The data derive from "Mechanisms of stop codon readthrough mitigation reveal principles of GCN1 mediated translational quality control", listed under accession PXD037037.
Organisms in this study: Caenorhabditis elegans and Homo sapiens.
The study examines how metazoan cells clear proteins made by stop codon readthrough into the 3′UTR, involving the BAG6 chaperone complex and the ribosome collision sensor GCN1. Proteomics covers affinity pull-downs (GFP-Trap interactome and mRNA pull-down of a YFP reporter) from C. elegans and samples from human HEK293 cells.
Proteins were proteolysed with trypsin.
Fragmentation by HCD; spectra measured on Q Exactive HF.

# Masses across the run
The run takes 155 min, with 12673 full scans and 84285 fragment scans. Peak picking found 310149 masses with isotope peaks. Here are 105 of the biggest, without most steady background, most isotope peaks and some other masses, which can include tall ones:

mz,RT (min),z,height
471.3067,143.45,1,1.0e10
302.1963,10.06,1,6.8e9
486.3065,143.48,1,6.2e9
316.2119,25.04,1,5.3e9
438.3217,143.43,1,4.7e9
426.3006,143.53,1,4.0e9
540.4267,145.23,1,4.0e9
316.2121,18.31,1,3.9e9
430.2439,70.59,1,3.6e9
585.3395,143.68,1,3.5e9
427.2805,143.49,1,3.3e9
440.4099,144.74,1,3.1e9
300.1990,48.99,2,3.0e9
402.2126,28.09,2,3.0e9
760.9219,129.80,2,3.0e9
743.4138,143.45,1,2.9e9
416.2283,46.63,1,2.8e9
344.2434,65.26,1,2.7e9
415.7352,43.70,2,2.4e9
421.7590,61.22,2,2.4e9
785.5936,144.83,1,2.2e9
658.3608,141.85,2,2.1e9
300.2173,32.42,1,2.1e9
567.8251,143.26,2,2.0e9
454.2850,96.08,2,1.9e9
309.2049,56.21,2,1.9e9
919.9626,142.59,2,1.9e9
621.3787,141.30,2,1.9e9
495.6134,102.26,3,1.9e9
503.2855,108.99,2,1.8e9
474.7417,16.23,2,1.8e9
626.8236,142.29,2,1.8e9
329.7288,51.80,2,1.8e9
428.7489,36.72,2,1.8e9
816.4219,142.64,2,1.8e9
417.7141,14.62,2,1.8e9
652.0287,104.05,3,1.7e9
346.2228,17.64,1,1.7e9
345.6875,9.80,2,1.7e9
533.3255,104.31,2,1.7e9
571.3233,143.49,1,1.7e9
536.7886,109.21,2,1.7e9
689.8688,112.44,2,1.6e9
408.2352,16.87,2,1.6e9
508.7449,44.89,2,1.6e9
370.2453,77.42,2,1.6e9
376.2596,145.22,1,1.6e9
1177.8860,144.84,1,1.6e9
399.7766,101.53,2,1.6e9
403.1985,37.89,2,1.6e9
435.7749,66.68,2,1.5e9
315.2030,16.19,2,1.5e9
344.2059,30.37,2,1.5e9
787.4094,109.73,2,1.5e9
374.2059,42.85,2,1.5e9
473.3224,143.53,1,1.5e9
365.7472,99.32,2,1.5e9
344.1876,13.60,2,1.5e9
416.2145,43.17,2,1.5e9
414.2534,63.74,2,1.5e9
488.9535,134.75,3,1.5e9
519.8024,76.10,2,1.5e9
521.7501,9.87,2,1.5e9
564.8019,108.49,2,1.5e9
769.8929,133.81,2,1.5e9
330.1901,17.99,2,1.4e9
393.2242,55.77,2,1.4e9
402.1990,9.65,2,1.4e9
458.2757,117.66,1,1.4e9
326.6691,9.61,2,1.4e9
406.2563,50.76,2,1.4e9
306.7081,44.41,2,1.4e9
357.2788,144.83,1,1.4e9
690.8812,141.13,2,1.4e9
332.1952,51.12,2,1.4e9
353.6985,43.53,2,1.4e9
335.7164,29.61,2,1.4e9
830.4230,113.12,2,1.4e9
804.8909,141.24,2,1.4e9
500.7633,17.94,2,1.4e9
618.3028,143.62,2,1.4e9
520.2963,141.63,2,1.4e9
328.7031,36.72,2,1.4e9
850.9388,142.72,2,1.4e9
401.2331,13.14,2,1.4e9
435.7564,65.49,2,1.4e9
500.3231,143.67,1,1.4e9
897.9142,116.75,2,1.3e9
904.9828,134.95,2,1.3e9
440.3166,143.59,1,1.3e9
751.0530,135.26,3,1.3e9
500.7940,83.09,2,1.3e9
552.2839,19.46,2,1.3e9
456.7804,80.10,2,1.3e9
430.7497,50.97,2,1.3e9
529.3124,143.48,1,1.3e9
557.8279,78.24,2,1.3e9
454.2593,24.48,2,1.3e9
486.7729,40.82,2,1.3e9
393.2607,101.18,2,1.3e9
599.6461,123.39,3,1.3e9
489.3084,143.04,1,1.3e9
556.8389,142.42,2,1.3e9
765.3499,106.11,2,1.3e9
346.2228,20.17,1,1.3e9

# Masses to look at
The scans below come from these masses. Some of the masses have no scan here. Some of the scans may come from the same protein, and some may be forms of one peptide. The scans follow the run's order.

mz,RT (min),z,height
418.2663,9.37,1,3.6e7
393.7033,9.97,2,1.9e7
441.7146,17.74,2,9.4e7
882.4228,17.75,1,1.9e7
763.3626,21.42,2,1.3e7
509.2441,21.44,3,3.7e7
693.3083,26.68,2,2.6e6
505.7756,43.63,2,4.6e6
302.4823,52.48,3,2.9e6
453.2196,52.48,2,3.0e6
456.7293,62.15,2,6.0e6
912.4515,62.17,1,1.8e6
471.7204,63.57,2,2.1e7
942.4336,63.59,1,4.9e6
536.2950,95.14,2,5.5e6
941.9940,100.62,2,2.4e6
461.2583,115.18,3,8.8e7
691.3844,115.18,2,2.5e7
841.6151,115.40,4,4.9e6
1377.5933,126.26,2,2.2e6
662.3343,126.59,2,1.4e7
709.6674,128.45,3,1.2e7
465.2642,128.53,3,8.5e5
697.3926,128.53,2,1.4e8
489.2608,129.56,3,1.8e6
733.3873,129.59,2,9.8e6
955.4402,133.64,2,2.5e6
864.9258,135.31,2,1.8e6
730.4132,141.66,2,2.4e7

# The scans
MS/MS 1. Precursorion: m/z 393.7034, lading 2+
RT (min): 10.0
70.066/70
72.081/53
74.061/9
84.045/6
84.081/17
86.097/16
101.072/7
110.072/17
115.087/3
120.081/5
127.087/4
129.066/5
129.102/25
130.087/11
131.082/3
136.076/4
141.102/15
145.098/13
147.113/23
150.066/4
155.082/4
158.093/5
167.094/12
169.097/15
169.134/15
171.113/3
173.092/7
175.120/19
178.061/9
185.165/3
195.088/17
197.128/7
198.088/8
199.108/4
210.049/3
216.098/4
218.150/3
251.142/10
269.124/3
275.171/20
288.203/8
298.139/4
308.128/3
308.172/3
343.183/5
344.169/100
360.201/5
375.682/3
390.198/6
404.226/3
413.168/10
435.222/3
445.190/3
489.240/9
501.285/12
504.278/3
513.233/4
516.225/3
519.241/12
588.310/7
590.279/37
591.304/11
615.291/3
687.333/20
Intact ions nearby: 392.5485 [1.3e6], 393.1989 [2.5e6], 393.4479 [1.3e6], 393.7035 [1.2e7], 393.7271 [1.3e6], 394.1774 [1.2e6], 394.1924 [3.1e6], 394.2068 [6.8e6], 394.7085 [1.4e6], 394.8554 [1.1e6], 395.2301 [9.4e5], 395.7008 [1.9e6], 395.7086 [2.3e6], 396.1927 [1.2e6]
ID: VPAEDGAK
Reliability: very high
Other contenders: nothing close
Protein: Phosphoethanolamine N-methyltransferase 1 (pmt-1, Q23552)
Assigned peaks: 147.11 y1 | 218.15 y2 | 275.17 y3 | 390.20 y4 | 519.24 y5 | 590.28 y6 | 687.33 y7 | 344.17 y7++ | 197.13 b2 | 129.10 y1-H2O | 130.09 y1-NH3 | 169.13 a2 | 101.07 internal GA-CO | 129.07 internal GA | 141.10 internal PA-CO | 169.10 internal PA | 298.14 internal PAE | 413.17 internal PAED | 70.07 immonium P | 72.08 immonium V | 84.05 immonium E-H2O | 84.08 immonium K-NH3

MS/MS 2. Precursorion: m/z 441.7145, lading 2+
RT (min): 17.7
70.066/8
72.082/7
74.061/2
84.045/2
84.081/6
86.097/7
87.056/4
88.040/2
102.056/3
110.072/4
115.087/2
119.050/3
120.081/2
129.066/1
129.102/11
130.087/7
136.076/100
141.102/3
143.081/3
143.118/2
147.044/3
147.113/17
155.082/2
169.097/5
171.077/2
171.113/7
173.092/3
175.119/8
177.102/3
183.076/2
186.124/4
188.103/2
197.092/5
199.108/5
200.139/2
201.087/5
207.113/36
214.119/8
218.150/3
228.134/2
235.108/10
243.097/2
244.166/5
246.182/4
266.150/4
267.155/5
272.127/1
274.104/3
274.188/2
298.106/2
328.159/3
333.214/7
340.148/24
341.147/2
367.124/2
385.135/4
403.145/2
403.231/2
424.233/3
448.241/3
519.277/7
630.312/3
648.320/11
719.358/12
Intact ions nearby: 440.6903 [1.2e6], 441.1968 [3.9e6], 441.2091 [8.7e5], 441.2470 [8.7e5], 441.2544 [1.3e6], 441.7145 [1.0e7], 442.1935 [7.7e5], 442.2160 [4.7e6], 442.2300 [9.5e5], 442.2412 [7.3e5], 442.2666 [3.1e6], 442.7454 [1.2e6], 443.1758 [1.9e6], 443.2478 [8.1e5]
ID: YAEADSVK
Reliability: very high
Other contenders: nothing close
Protein: Nematode cuticle collagen N-terminal domain-containing protein (col-20, P91249)
Assigned peaks: 147.11 y1 | 246.18 y2 | 333.21 y3 | 448.24 y4 | 519.28 y5 | 648.32 y6 | 719.36 y7 | 235.11 b2 | 129.10 y1-H2O | 130.09 y1-NH3 | 630.31 y6-H2O | 207.11 a2 | 173.09 internal AE-CO | 183.08 internal AE-H2O | 201.09 internal AE | 272.13 internal AEA | 274.10 internal ADS | 403.15 internal EADS | 72.08 immonium V | 84.05 immonium E-H2O | 84.08 immonium K-NH3 | 88.04 immonium D | 102.06 immonium E | 136.08 immonium Y

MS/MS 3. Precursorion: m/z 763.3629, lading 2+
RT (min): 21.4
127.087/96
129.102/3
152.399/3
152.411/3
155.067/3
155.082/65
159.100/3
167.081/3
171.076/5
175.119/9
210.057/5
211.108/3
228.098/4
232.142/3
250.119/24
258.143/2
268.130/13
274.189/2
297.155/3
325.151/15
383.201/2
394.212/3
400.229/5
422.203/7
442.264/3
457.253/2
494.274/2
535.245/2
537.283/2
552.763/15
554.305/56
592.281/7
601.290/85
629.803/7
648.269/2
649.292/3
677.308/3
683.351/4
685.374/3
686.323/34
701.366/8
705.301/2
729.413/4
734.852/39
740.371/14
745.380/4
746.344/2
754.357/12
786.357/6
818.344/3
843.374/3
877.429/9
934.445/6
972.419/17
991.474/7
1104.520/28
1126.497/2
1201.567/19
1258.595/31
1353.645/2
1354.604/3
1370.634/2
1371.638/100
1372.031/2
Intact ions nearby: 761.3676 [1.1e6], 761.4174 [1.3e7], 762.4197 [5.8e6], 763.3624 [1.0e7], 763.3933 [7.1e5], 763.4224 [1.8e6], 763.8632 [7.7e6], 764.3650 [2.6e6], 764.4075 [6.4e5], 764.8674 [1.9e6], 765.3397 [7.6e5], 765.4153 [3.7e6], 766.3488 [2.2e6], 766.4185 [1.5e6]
ID: GPP[+15.9949]GPP[+15.9949]GGHGEPGPAGR
Reliability: high
Other contenders: nothing close
Protein: Nematode cuticle collagen N-terminal domain-containing protein (col-20, P91249)
Assigned peaks: 175.12 y1 | 232.14 y2 | 400.23 y4 | 457.25 y5 | 554.31 y6 | 683.35 y7 | 740.37 y8 | 877.43 y9 | 934.45 y10 | 991.47 y11 | 1104.52 y12 | 552.76 y12++ | 1201.57 y13 | 601.29 y13++ | 1258.60 y14 | 629.80 y14++ | 1371.64 y15 | 686.32 y15++ | 734.85 y16++ | 155.08 b2 | 268.13 b3 | 325.15 b4 | 422.20 b5 | 535.25 b6 | 592.28 b7 | 649.29 b8 | 786.36 b9 | 843.37 b10 | 972.42 b11 | 1126.50 b13 | 383.20 y4-NH3 | 537.28 y6-NH3 | 1353.65 y15-H2O | 1354.60 y15-NH3 | 250.12 b3-H2O | 127.09 a2 | 297.16 a4 | 394.21 a5 | 754.36 prec-H2O++ | 171.08 internal P[+15.9949]G | 211.11 internal PP[+15.9949] | 228.10 internal P[+15.9949]GG

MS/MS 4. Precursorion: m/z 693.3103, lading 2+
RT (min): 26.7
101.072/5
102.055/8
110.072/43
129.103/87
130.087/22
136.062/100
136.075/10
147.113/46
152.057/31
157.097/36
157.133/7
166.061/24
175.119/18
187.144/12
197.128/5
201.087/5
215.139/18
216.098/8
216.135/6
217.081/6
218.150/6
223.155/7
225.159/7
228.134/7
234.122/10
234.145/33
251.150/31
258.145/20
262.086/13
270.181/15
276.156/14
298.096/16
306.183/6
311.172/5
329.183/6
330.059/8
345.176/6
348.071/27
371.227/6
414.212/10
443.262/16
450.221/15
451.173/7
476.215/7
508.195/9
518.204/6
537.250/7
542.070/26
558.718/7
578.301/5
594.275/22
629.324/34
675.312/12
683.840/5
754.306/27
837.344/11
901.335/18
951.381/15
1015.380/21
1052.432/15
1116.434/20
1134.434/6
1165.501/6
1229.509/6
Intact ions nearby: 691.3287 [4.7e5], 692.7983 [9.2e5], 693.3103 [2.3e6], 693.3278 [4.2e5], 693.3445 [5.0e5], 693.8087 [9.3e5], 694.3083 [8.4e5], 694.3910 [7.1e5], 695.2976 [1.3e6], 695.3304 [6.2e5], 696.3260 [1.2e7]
ID: GVLTNM[+15.9949]C[+57.0215]GSSESK
Reliability: very high
Other contenders: nothing close
Protein: Fatty acyl-CoA reductase (fard-1, Q9TZL9)
Assigned peaks: 147.11 y1 | 234.15 y2 | 450.22 y4 | 537.25 y5 | 594.28 y6 | 754.31 y7 | 901.34 y8 | 451.17 y8++ | 1015.38 y9 | 508.20 y9++ | 1116.43 y10 | 558.72 y10++ | 1229.51 y11 | 157.10 b2 | 270.18 b3 | 371.23 b4 | 130.09 y1-NH3 | 216.14 y2-H2O | 345.18 y3-H2O | 837.34 y8-CH4SO | 951.38 y9-CH4SO | 1052.43 y10-CH4SO | 129.10 a2 | 311.17 internal LTN-H2O | 329.18 internal LTN | 476.22 internal LTNM[+15.9949] | 102.06 immonium E

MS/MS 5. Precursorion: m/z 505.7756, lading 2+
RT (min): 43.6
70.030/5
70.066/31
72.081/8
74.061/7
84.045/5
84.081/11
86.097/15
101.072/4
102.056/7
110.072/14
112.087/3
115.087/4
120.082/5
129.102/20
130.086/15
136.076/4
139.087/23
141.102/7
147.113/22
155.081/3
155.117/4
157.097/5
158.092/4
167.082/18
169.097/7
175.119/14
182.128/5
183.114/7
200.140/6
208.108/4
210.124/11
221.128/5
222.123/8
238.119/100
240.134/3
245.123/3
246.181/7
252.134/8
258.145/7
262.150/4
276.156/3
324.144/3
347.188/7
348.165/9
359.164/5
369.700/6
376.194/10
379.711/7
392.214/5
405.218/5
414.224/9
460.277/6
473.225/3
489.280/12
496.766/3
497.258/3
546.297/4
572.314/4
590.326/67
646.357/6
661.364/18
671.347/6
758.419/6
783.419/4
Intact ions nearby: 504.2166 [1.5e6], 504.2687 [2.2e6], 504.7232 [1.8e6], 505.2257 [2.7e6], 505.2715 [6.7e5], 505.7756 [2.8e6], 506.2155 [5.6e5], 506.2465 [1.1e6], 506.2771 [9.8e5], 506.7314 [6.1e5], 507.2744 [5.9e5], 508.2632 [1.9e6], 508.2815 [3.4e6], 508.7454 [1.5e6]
ID: QVHWLAEK
Reliability: very high
Other contenders: nothing close
Protein: Phosphoethanolamine N-methyltransferase 1 (pmt-1, Q23552)
Assigned peaks: 147.11 y1 | 276.16 y2 | 460.28 y4 | 646.36 y5 | 783.42 y6 | 392.21 y6++ | 129.10 y1-H2O | 130.09 y1-NH3 | 258.15 y2-H2O | 210.12 b2-H2O | 348.17 b3-NH3 | 101.07 a1 | 200.14 a2 | 496.77 prec-H2O++ | 497.26 prec-NH3++ | 72.08 immonium V | 84.05 immonium E-H2O | 84.08 immonium K-NH3 | 86.10 immonium L/I | 102.06 immonium E | 110.07 immonium H

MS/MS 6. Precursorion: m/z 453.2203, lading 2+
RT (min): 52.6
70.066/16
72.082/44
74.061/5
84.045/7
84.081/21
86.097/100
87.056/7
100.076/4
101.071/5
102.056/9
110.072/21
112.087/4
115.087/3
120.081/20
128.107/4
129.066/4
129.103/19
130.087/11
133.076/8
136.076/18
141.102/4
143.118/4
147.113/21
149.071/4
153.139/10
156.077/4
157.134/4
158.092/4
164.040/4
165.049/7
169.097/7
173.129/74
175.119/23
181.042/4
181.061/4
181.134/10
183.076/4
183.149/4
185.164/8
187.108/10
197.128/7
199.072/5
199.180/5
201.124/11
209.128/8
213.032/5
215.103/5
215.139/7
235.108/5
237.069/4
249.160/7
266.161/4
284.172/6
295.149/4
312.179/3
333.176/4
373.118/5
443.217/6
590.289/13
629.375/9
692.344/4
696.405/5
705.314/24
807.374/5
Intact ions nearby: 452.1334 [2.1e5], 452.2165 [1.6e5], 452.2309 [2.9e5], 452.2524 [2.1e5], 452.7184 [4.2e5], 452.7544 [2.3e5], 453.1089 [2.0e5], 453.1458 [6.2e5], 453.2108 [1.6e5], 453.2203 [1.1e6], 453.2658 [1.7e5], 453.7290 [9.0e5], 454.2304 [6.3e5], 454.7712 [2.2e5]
ID: SIDFMHR
Reliability: very high
Other contenders: nothing close
Protein: Yolk receptor RME-2 (Q9U4E4)
Assigned peaks: 175.12 y1 | 312.18 y2 | 443.22 y3 | 590.29 y4 | 705.31 y5 | 201.12 b2 | 158.09 y1-NH3 | 295.15 y2-NH3 | 173.13 a2 | 86.10 immonium L/I | 110.07 immonium H | 112.09 immonium R-NH3 | 120.08 immonium F

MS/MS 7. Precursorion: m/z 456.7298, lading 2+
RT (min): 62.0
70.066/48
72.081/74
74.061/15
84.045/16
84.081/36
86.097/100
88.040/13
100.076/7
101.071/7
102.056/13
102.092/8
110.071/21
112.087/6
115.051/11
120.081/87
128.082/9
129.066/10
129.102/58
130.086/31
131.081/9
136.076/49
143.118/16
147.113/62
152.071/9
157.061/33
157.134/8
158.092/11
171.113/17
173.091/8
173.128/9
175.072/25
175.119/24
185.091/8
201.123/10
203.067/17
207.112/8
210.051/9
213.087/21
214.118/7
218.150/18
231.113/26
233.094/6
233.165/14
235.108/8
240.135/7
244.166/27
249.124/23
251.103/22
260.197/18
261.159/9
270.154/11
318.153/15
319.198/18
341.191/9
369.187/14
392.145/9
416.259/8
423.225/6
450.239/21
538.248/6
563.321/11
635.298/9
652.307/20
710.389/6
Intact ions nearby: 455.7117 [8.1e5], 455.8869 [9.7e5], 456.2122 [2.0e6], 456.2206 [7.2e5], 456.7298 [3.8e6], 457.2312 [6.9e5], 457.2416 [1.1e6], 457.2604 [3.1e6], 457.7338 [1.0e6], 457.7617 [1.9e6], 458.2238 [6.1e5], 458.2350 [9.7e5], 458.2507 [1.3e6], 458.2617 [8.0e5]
ID: SDFIMTAK
Reliability: very high
Other contenders: nothing close
Protein: Yolk receptor RME-2 (Q9U4E4)
Assigned peaks: 147.11 y1 | 218.15 y2 | 319.20 y3 | 450.24 y4 | 563.32 y5 | 710.39 y6 | 203.07 b2 | 129.10 y1-H2O | 130.09 y1-NH3 | 201.12 y2-NH3 | 175.07 a2 | 74.06 immonium T | 84.08 immonium K-NH3 | 86.10 immonium L/I | 88.04 immonium D | 120.08 immonium F

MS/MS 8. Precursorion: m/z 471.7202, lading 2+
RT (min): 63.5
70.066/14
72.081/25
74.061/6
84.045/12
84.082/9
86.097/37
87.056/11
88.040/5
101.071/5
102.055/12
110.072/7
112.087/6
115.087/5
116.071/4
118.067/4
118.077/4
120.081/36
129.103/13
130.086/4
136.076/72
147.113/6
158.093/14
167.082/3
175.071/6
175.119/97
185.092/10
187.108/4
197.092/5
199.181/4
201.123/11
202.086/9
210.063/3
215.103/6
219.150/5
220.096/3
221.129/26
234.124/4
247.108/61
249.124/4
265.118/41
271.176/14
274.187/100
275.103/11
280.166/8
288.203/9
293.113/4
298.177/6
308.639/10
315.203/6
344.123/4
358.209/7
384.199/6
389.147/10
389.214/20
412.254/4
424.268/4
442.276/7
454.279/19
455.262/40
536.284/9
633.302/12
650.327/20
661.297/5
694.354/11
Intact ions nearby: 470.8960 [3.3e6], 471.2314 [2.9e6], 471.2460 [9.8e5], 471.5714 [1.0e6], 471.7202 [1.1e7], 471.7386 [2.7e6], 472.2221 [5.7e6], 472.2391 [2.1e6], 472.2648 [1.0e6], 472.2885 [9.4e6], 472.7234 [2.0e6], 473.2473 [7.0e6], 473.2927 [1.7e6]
ID: EYNFDVR
Reliability: very high
Other contenders: nothing close
Protein: Fatty acyl-CoA reductase (fard-1, Q9TZL9)
Assigned peaks: 175.12 y1 | 274.19 y2 | 389.21 y3 | 536.28 y4 | 650.33 y5 | 293.11 b2 | 158.09 y1-NH3 | 633.30 y5-NH3 | 275.10 b2-H2O | 389.15 b3-H2O | 102.06 a1 | 265.12 a2 | 187.11 internal DV-CO | 215.10 internal DV | 72.08 immonium V | 84.05 immonium E-H2O | 87.06 immonium N | 88.04 immonium D | 112.09 immonium R-NH3 | 120.08 immonium F | 136.08 immonium Y

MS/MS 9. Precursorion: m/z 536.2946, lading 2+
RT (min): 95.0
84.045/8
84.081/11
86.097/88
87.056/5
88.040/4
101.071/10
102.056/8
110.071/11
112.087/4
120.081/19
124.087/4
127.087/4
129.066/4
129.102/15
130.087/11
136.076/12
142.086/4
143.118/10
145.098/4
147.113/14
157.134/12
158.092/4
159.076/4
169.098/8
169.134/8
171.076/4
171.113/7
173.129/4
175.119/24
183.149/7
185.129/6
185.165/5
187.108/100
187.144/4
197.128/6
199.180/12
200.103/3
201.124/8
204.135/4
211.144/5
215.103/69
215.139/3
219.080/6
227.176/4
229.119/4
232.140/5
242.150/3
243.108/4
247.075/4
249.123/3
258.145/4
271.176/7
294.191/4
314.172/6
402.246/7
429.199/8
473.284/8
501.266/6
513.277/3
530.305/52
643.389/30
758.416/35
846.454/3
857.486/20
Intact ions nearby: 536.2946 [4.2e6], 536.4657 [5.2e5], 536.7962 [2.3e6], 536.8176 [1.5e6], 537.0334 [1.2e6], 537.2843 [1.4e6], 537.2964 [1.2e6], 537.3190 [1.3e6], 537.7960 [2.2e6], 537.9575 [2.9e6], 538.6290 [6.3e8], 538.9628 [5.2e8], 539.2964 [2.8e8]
ID: DVVDIGAGIGR
Reliability: very high
Other contenders: nothing close
Protein: Phosphoethanolamine N-methyltransferase 1 (pmt-1, Q23552)
Assigned peaks: 175.12 y1 | 232.14 y2 | 402.25 y4 | 473.28 y5 | 530.31 y6 | 643.39 y7 | 758.42 y8 | 857.49 y9 | 215.10 b2 | 314.17 b3 | 429.20 b4 | 158.09 y1-NH3 | 513.28 y6-NH3 | 88.04 a1 | 187.11 a2 | 101.07 internal GA-CO | 129.07 internal GA | 143.12 internal IG-CO | 171.11 internal IG | 201.12 internal DI-CO | 229.12 internal DI | 242.15 internal IGA | 86.10 immonium L/I | 112.09 immonium R-NH3

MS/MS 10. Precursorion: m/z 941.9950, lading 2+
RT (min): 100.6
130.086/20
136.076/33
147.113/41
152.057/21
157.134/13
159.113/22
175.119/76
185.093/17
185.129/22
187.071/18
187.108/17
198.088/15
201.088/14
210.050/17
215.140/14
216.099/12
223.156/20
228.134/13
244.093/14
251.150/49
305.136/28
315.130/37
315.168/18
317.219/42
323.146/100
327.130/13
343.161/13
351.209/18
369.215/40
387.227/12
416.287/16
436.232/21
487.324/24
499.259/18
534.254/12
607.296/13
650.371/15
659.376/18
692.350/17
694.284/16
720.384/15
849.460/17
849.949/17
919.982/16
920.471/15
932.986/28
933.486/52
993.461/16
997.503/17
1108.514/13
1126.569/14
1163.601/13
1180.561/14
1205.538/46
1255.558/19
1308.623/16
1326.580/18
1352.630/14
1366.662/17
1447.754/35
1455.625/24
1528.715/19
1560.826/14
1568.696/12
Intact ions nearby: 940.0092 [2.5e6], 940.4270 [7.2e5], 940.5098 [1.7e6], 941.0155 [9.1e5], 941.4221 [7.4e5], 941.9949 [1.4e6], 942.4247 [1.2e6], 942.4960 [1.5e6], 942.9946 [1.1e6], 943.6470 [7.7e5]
ID: NAHLGNINYQVGDAVGLK
Reliability: very high
Other contenders: nothing close
Protein: Phosphoethanolamine N-methyltransferase 1 (pmt-1, Q23552)
Assigned peaks: 147.11 y1 | 317.22 y3 | 416.29 y4 | 487.32 y5 | 659.38 y7 | 1163.60 y11 | 1447.75 y14 | 1560.83 y15 | 849.46 y16++ | 323.15 b3 | 436.23 b4 | 607.30 b6 | 720.38 b7 | 130.09 y1-NH3 | 305.14 b3-H2O | 1108.51 b10-NH3 | 932.99 prec-H2O++ | 933.49 prec-NH3++ | 228.13 internal AVG | 244.09 internal GDA | 343.16 internal VGDA | 136.08 immonium Y

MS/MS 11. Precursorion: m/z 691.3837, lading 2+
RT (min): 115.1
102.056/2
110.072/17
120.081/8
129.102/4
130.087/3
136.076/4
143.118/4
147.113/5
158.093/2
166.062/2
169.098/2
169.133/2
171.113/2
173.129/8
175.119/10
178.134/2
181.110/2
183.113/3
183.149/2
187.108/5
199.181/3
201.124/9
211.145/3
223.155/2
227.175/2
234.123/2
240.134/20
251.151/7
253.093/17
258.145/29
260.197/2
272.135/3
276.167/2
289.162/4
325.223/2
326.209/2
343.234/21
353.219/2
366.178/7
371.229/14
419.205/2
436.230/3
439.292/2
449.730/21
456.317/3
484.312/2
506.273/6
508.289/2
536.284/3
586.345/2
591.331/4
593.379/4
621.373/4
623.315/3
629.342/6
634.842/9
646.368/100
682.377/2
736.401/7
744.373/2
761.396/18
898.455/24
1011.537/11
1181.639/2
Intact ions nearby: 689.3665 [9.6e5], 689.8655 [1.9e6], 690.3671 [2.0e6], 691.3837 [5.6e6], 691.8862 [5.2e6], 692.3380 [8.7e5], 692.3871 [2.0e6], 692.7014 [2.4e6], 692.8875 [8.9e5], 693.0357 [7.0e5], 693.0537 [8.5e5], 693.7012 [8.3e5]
ID: LSGLLHDPLFNR
Reliability: very high
Other contenders: nothing close
Protein: Fatty acyl-CoA reductase (fard-1, Q9TZL9)
Assigned peaks: 175.12 y1 | 289.16 y2 | 436.23 y3 | 646.37 y5 | 761.40 y6 | 898.46 y7 | 449.73 y7++ | 1011.54 y8 | 506.27 y8++ | 1181.64 y10 | 591.33 y10++ | 634.84 y11++ | 201.12 b2 | 258.15 b3 | 371.23 b4 | 484.31 b5 | 621.37 b6 | 736.40 b7 | 158.09 y1-NH3 | 272.14 y2-NH3 | 419.21 y3-NH3 | 629.34 y5-NH3 | 744.37 y6-NH3 | 183.11 b2-H2O | 240.13 b3-H2O | 353.22 b4-H2O | 173.13 a2 | 343.23 a4 | 456.32 a5 | 593.38 a6 | 682.38 prec-H2O++ | 143.12 internal GL-CO | 171.11 internal GL | 183.15 internal PL-CO | 199.18 internal LL-CO | 211.15 internal PL | 223.16 internal LH-CO | 227.18 internal LL | 251.15 internal LH | 253.09 internal HD | 366.18 internal LHD | 110.07 immonium H | 120.08 immonium F

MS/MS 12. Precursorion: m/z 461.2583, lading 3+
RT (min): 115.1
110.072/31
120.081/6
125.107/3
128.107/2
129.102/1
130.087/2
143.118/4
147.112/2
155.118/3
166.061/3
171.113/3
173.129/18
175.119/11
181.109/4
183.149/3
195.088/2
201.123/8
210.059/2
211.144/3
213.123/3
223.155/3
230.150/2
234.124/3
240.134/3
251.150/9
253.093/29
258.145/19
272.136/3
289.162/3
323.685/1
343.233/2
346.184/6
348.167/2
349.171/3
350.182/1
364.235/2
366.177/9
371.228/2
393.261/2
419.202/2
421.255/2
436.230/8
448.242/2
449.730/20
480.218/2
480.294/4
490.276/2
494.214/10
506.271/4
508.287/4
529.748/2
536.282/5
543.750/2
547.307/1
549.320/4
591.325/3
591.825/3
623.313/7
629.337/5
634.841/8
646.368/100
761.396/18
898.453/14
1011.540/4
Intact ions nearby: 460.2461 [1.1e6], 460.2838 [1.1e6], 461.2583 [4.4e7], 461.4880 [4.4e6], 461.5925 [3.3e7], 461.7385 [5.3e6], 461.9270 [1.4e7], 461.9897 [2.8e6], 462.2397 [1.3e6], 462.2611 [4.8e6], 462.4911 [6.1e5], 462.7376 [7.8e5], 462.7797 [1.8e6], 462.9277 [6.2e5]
The same neutral mass as scan 11, in a different charge state and at about the same time. Recurring here: that scan's y5, y6, y7, y7++, y8, y8++, y10++ and y11++.
ID: LSGLLHDPLFNR
Reliability: very high
Other contenders: nothing close
Protein: Fatty acyl-CoA reductase (fard-1, Q9TZL9)
Assigned peaks: 175.12 y1 | 289.16 y2 | 436.23 y3 | 549.32 y4 | 646.37 y5 | 323.69 y5++ | 761.40 y6 | 898.45 y7 | 449.73 y7++ | 1011.54 y8 | 506.27 y8++ | 591.33 y10++ | 634.84 y11++ | 201.12 b2 | 258.15 b3 | 371.23 b4 | 547.31 b10++ | 272.14 y2-NH3 | 419.20 y3-NH3 | 629.34 y5-NH3 | 240.13 b3-H2O | 173.13 a2 | 230.15 a3 | 343.23 a4 | 143.12 internal GL-CO | 171.11 internal GL | 183.15 internal PL-CO | 211.14 internal PL | 223.16 internal LH-CO | 251.15 internal LH | 253.09 internal HD | 364.24 internal LLH | 366.18 internal LHD | 421.26 internal GLLH | 110.07 immonium H | 120.08 immonium F | 591.83 y10++ isotope

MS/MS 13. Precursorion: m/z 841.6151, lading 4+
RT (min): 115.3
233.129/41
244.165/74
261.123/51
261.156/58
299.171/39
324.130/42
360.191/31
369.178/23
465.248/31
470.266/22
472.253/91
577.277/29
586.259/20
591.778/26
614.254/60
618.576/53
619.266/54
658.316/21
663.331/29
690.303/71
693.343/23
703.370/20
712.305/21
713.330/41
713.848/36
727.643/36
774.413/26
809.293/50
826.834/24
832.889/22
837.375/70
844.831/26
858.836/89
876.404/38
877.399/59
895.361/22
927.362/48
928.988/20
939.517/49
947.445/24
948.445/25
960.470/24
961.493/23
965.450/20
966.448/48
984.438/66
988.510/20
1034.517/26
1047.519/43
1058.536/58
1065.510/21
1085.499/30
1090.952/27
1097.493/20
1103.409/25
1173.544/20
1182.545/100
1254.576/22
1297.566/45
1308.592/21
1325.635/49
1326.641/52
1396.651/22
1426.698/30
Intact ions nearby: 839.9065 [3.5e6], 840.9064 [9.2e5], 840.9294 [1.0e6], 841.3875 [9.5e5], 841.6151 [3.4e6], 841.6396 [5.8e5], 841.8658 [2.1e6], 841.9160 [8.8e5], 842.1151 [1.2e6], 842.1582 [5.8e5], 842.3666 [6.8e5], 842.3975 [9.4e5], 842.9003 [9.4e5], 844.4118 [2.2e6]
ID: GHENM[+15.9949]QSSTDFHDDVHLVDPTFFANEDNK with an M+1 precursor
Reliability: high
Other contenders: nothing close
Protein: Yolk receptor RME-2 (Q9U4E4)
Assigned peaks: 261.16 y2 | 619.27 y5 | 690.30 y6 | 837.38 y7 | 984.44 y8 | 1085.50 y9 | 1182.55 y10 | 591.78 y10++ | 1297.57 y11 | 1396.65 y12 | 324.13 b3 | 1103.41 b10 | 809.29 b14++ | 858.84 b15++ | 927.36 b16++ | 618.58 b16+++ | 1090.95 b19++ | 727.64 b19+++ | 966.45 y8-H2O | 465.25 internal DVHL

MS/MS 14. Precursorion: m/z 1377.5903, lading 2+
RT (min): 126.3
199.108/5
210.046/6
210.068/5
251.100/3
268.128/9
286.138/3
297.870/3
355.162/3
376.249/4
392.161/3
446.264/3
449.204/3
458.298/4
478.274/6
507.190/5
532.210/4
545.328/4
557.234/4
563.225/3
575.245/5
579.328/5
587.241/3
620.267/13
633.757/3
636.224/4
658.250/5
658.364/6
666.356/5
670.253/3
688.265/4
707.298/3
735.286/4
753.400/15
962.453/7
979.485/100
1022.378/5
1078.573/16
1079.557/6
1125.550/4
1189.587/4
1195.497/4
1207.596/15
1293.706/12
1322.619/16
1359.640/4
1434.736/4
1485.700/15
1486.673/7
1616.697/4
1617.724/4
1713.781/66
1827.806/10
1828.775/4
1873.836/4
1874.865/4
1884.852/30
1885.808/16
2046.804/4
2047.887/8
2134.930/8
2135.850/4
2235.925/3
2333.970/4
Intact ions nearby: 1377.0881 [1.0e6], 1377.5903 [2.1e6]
ID: MDSSPTSYGNPMYDEVPESSTGFVR with an M+1 precursor
Reliability: very high
Other contenders: nothing close
Protein: Yolk receptor RME-2 (Q9U4E4)
Assigned peaks: 478.27 y4 | 579.33 y5 | 666.36 y6 | 753.40 y7 | 979.49 y9 | 1078.57 y10 | 1207.60 y11 | 1322.62 y12 | 1485.70 y13 | 1616.70 y14 | 1713.78 y15 | 1827.81 y16 | 1884.85 y17 | 2047.89 y18 | 2134.93 y19 | 962.45 y9-NH3 | 1189.59 y11-H2O | 688.27 b7-H2O | 1022.38 b10-H2O | 199.11 internal PT | 268.13 internal SPT-H2O | 286.14 internal SPT | 392.16 internal PMY | 449.20 internal PTSY | 507.19 internal PMYD | 620.27 internal PTSYGN

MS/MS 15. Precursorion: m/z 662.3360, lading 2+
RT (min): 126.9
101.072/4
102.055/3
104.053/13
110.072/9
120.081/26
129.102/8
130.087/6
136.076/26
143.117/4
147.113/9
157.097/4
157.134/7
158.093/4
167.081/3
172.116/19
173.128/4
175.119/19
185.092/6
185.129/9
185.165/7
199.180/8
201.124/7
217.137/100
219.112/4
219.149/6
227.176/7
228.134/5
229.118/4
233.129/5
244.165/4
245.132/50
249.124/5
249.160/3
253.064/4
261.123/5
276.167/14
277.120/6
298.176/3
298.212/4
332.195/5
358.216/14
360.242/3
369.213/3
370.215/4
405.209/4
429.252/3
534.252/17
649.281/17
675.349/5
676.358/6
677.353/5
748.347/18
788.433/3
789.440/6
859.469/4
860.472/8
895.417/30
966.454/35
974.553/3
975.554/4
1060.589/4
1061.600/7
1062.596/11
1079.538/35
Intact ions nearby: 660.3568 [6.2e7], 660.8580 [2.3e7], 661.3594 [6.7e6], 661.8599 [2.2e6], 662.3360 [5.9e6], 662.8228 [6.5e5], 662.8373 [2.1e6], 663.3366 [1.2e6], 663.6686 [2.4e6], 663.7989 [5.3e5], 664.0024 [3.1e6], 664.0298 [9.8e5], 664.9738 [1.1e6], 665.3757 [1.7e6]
ID: MILAFVDEETR
Reliability: very high
Other contenders: nothing close
Protein: Calsequestrin (csq-1, Q20203)
Assigned peaks: 175.12 y1 | 276.17 y2 | 405.21 y3 | 534.25 y4 | 649.28 y5 | 748.35 y6 | 895.42 y7 | 966.45 y8 | 1079.54 y9 | 245.13 b2 | 358.22 b3 | 429.25 b4 | 158.09 y1-NH3 | 217.14 a2 | 157.13 internal LA-CO | 185.13 internal LA | 199.18 internal IL-CO | 219.11 internal AF | 227.18 internal IL | 298.21 internal ILA | 332.20 internal LAF | 102.06 immonium E | 104.05 immonium M | 120.08 immonium F

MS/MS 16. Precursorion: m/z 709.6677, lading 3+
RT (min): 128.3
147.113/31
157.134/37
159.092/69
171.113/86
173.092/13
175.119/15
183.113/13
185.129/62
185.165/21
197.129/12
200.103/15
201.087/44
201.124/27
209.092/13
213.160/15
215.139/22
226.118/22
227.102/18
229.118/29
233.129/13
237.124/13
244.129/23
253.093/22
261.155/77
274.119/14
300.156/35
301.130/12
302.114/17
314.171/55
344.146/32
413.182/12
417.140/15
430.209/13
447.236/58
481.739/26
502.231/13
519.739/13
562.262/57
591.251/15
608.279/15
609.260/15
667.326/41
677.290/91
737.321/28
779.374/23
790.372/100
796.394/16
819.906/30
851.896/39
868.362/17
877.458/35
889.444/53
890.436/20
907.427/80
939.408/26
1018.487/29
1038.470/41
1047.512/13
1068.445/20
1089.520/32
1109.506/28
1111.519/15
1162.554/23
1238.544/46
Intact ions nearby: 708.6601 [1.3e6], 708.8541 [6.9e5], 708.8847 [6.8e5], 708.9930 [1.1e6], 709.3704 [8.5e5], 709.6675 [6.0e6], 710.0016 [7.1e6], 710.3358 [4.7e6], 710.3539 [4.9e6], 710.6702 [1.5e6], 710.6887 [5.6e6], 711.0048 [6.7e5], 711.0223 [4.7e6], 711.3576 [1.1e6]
ID: AVELNHDQMAEVLDDWNK
Reliability: very high
Other contenders: nothing close
Protein: 6-phosphogluconate dehydrogenase, decarboxylating (T25B9.9, Q17761)
Assigned peaks: 147.11 y1 | 261.16 y2 | 447.24 y3 | 562.26 y4 | 677.29 y5 | 790.37 y6 | 889.44 y7 | 1018.49 y8 | 1089.52 y9 | 171.11 b2 | 300.16 b3 | 779.37 b7 | 907.43 b8 | 1038.47 b9 | 519.74 b9++ | 1109.51 b10 | 1238.54 b11 | 244.13 y2-NH3 | 430.21 y3-NH3 | 173.09 internal AE-CO | 185.17 internal VL-CO | 201.09 internal AE | 201.12 internal VE-CO | 213.16 internal VL | 229.12 internal VE | 253.09 internal HD | 274.12 internal DW-CO | 301.13 internal WN | 302.11 internal DW | 344.15 internal LDD | 417.14 internal DDW | 159.09 immonium W

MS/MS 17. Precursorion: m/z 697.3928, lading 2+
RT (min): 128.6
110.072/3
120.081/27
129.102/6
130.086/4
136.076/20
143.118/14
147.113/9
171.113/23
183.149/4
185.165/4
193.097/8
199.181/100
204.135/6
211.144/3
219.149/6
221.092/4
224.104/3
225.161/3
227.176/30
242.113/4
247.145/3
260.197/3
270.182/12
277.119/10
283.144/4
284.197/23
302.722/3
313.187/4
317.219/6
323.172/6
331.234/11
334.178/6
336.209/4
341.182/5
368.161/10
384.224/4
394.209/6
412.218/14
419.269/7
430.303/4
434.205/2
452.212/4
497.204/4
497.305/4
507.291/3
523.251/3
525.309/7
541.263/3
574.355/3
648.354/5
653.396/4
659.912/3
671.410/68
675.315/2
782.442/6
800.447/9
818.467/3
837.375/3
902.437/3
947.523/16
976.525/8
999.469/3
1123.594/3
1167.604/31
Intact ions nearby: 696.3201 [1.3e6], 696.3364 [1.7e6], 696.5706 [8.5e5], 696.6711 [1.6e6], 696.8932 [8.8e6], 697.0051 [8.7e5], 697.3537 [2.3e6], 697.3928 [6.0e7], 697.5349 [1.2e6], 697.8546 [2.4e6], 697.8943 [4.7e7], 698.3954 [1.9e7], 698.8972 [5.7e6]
ID: IIGYFEPGSVALK
Reliability: very high
Other contenders: nothing close
Protein: Calsequestrin (csq-1, Q20203)
Assigned peaks: 147.11 y1 | 260.20 y2 | 331.23 y3 | 430.30 y4 | 574.36 y6 | 671.41 y7 | 336.21 y7++ | 800.45 y8 | 947.52 y9 | 1167.60 y11 | 227.18 b2 | 284.20 b3 | 129.10 y1-H2O | 130.09 y1-NH3 | 653.40 y7-H2O | 782.44 y8-H2O | 199.18 a2 | 193.10 internal GY-CO | 221.09 internal GY | 224.10 internal PGS-H2O | 242.11 internal PGS | 277.12 internal FE | 334.18 internal IGY | 341.18 internal PGSV | 368.16 internal GYF | 412.22 internal PGSVA | 497.20 internal GYFE | 120.08 immonium F | 136.08 immonium Y
Apparently also in the isolation window: GIVFGTGLTTEIGK/2 at m/z 696.89, with 171.11 b2 | 204.14 y2 | 270.18 b3 | 317.22 y3 | 648.35 y6 | 818.47 y8 | 976.53 y10 | 1123.59 y11

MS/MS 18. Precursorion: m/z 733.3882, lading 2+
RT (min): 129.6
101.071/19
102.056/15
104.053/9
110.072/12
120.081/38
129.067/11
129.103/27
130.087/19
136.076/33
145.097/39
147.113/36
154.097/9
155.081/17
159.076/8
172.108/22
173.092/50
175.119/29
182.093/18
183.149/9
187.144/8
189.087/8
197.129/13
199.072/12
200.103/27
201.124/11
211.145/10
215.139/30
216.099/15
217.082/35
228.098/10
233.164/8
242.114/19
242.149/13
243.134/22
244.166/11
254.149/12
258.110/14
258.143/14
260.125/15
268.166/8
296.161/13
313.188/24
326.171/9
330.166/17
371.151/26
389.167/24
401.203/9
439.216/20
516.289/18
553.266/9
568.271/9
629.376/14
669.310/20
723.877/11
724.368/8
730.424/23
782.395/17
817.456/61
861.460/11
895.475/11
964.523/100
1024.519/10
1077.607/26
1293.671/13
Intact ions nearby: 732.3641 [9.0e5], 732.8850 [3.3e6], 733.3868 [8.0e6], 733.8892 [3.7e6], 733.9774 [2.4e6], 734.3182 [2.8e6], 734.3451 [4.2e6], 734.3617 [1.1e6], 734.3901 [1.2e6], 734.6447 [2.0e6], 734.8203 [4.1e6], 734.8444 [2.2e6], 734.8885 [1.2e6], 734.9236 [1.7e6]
ID: TASEIFSTINNLR
Reliability: very high
Other contenders: nothing close
Protein: CBS domain-containing protein (clh-1, A0A8D9MJW7)
Assigned peaks: 175.12 y1 | 516.29 y4 | 629.38 y5 | 730.42 y6 | 817.46 y7 | 964.52 y8 | 1077.61 y9 | 1293.67 y11 | 173.09 b2 | 260.13 b3 | 389.17 b4 | 155.08 b2-H2O | 242.11 b3-H2O | 145.10 a2 | 159.08 internal AS | 187.14 internal TI-CO | 189.09 internal ST | 197.13 internal TI-H2O | 199.07 internal SE-H2O | 215.14 internal TI | 217.08 internal SE | 243.13 internal EI | 330.17 internal SEI | 401.20 internal ASEI | 102.06 immonium E | 120.08 immonium F

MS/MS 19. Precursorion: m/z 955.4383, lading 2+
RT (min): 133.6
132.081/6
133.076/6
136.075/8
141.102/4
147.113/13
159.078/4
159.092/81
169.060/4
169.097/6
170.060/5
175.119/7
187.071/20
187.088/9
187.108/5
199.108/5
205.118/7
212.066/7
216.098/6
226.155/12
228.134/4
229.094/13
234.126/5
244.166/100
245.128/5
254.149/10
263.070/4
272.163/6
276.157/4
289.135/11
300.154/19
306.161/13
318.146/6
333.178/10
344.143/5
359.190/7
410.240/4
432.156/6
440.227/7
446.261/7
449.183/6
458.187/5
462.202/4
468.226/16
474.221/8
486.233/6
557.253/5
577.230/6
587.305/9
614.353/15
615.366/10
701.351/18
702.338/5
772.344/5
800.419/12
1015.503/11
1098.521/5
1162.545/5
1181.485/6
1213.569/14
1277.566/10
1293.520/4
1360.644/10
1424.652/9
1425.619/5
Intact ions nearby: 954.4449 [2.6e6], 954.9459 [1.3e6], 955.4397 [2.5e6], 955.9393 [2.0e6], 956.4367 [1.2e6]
ID: EGIWFDM[+15.9949]SQVNLDDPK
Reliability: very high
Other contenders: nothing close
Protein: Calsequestrin (csq-1, Q20203)
Assigned peaks: 147.11 y1 | 244.17 y2 | 359.19 y3 | 474.22 y4 | 587.31 y5 | 701.35 y6 | 800.42 y7 | 1015.50 y9 | 1162.55 y10 | 1277.57 y11 | 1424.65 y12 | 187.07 b2 | 300.15 b3 | 486.23 b4 | 226.16 y2-H2O | 1213.57 y11-CH4SO | 1360.64 y12-CH4SO | 169.06 b2-H2O | 468.23 b4-H2O | 159.08 a2 | 272.16 a3 | 216.10 internal SQ | 228.13 internal QV | 263.07 internal DM[+15.9949] | 344.14 internal LDD | 449.18 internal WFD | 458.19 internal NLDD | 462.20 internal M[+15.9949]SQV | 159.09 immonium W

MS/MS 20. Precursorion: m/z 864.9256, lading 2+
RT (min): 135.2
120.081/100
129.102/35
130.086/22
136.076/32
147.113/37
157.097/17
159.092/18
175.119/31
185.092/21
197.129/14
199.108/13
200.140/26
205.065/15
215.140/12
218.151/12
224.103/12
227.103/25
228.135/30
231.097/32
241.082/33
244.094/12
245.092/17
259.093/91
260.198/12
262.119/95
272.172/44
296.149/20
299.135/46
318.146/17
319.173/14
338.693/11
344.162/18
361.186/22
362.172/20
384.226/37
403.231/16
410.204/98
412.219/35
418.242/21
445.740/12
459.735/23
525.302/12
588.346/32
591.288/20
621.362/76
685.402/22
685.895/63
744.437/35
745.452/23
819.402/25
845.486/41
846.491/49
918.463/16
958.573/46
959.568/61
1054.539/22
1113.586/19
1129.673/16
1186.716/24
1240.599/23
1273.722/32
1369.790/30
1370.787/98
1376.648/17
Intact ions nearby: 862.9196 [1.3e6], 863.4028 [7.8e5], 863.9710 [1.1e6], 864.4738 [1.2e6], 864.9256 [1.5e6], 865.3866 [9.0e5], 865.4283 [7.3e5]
ID: FNVQWSC[+57.0215]SVPTYIK
Reliability: very high
Other contenders: nothing close
Protein: Phosphoethanolamine N-methyltransferase 1 (pmt-1, Q23552)
Assigned peaks: 147.11 y1 | 260.20 y2 | 621.36 y5 | 1054.54 y9 | 1240.60 y10 | 262.12 b2 | 361.19 b3 | 129.10 y1-H2O | 130.09 y1-NH3 | 245.09 b2-NH3 | 344.16 b3-NH3 | 362.17 internal PTY | 120.08 immonium F | 136.08 immonium Y | 159.09 immonium W

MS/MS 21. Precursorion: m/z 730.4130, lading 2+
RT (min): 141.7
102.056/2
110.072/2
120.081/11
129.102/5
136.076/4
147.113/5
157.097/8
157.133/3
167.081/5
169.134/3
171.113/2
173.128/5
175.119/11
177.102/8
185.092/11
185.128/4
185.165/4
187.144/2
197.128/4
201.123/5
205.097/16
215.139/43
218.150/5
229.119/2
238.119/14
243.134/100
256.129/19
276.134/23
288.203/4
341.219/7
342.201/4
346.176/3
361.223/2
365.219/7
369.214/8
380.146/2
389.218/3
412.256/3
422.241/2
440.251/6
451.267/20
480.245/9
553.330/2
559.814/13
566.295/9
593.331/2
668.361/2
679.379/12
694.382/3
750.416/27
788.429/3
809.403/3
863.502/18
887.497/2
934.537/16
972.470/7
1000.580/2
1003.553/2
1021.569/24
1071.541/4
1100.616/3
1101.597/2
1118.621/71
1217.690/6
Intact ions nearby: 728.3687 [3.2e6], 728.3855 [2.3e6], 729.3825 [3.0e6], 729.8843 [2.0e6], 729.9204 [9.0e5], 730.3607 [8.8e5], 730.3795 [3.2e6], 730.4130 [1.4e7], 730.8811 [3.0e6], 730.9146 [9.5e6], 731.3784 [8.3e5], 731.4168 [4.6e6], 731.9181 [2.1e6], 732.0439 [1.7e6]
ID: LEVPSALAIDYIR
Reliability: very high
Other contenders: nothing close
Protein: Yolk receptor RME-2 (Q9U4E4)
Assigned peaks: 175.12 y1 | 288.20 y2 | 451.27 y3 | 566.30 y4 | 679.38 y5 | 750.42 y6 | 863.50 y7 | 934.54 y8 | 1021.57 y9 | 1118.62 y10 | 559.81 y10++ | 1217.69 y11 | 243.13 b2 | 342.20 b3 | 1003.55 y9-H2O | 1100.62 y10-H2O | 1101.60 y10-NH3 | 215.14 a2 | 157.10 internal PS-CO | 157.13 internal AL-CO | 167.08 internal PS-H2O | 169.13 internal VP-CO | 185.09 internal PS | 185.13 internal AL | 197.13 internal VP | 201.12 internal EV-CO | 229.12 internal EV | 238.12 internal PSA-H2O | 256.13 internal PSA | 369.21 internal PSAL | 440.25 internal PSALA | 102.06 immonium E | 136.08 immonium Y
Apparently also in the isolation window: GFALVYDTIDFAK/2 at m/z 730.38, with 147.11 y1 | 205.10 b2 | 218.15 y2 | 276.13 b3 | 365.22 y3 | 389.22 b4 | 480.25 y4 | 593.33 y5 | 694.38 y6 | 809.40 y7 | 972.47 y8 | 1071.54 y9

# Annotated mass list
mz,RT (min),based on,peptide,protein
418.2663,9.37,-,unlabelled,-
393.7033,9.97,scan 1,VPAEDGAK,pmt-1
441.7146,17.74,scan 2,YAEADSVK,col-20
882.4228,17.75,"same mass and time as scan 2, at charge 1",YAEADSVK,col-20
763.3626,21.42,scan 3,GPP[+15.9949]GPP[+15.9949]GGHGEPGPAGR,col-20
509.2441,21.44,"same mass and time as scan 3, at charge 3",GPP[+15.9949]GPP[+15.9949]GGHGEPGPAGR,col-20
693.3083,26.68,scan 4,GVLTNM[+15.9949]C[+57.0215]GSSESK,fard-1
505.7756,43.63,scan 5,QVHWLAEK,pmt-1
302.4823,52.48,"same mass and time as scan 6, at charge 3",SIDFMHR,Yolk receptor RME-2 (Q9U4E4)
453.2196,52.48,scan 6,SIDFMHR,Yolk receptor RME-2 (Q9U4E4)
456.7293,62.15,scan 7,SDFIMTAK,Yolk receptor RME-2 (Q9U4E4)
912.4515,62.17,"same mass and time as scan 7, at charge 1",SDFIMTAK,Yolk receptor RME-2 (Q9U4E4)
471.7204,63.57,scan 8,EYNFDVR,fard-1
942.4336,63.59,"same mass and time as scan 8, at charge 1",EYNFDVR,fard-1
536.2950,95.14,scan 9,DVVDIGAGIGR,pmt-1
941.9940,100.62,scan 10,NAHLGNINYQVGDAVGLK,pmt-1
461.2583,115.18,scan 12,LSGLLHDPLFNR,fard-1
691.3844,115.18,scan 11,LSGLLHDPLFNR,fard-1
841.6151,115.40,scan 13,GHENM[+15.9949]QSSTDFHDDVHLVDPTFFANEDNK with an M+1 precursor,Yolk receptor RME-2 (Q9U4E4)
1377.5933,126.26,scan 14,MDSSPTSYGNPMYDEVPESSTGFVR with an M+1 precursor,Yolk receptor RME-2 (Q9U4E4)
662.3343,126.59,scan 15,MILAFVDEETR,csq-1
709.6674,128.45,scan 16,AVELNHDQMAEVLDDWNK,T25B9.9
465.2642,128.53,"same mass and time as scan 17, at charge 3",IIGYFEPGSVALK,csq-1
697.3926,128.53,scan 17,IIGYFEPGSVALK,csq-1
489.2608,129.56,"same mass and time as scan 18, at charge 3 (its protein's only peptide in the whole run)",TASEIFSTINNLR,clh-1 (rests on one peptide)
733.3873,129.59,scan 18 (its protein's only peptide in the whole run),TASEIFSTINNLR,clh-1 (rests on one peptide)
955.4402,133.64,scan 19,EGIWFDM[+15.9949]SQVNLDDPK,csq-1
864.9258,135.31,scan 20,FNVQWSC[+57.0215]SVPTYIK,pmt-1
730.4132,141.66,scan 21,LEVPSALAIDYIR,Yolk receptor RME-2 (Q9U4E4)

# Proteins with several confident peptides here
- Scans 1, 5, 9, 10 and 20: 5 peptides of Phosphoethanolamine N-methyltransferase 1 (pmt-1, Q23552). These scans cover residues 68-78, 107-124, 219-232 and 239-254 of its 475 residues.
- Scans 2 and 3: 2 peptides of Nematode cuticle collagen N-terminal domain-containing protein (col-20, P91249). These scans cover residues 9-16 and 159-175 of its 288 residues.
- Scans 4, 8, 11 and 12: 3 peptides of Fatty acyl-CoA reductase (fard-1, Q9TZL9). These scans cover residues 57-68, 261-273 and 421-427 of its 536 residues.
- Scans 6, 7, 13, 14 and 21: 5 peptides of Yolk receptor RME-2 (Q9U4E4). These scans cover residues 175-203, 426-432, 559-571, 681-688 and 883-907 of its 925 residues.
- Scans 15, 17 and 19: 3 peptides of Calsequestrin (csq-1, Q20203). These scans cover residues 176-188, 279-289 and 352-367 of its 417 residues.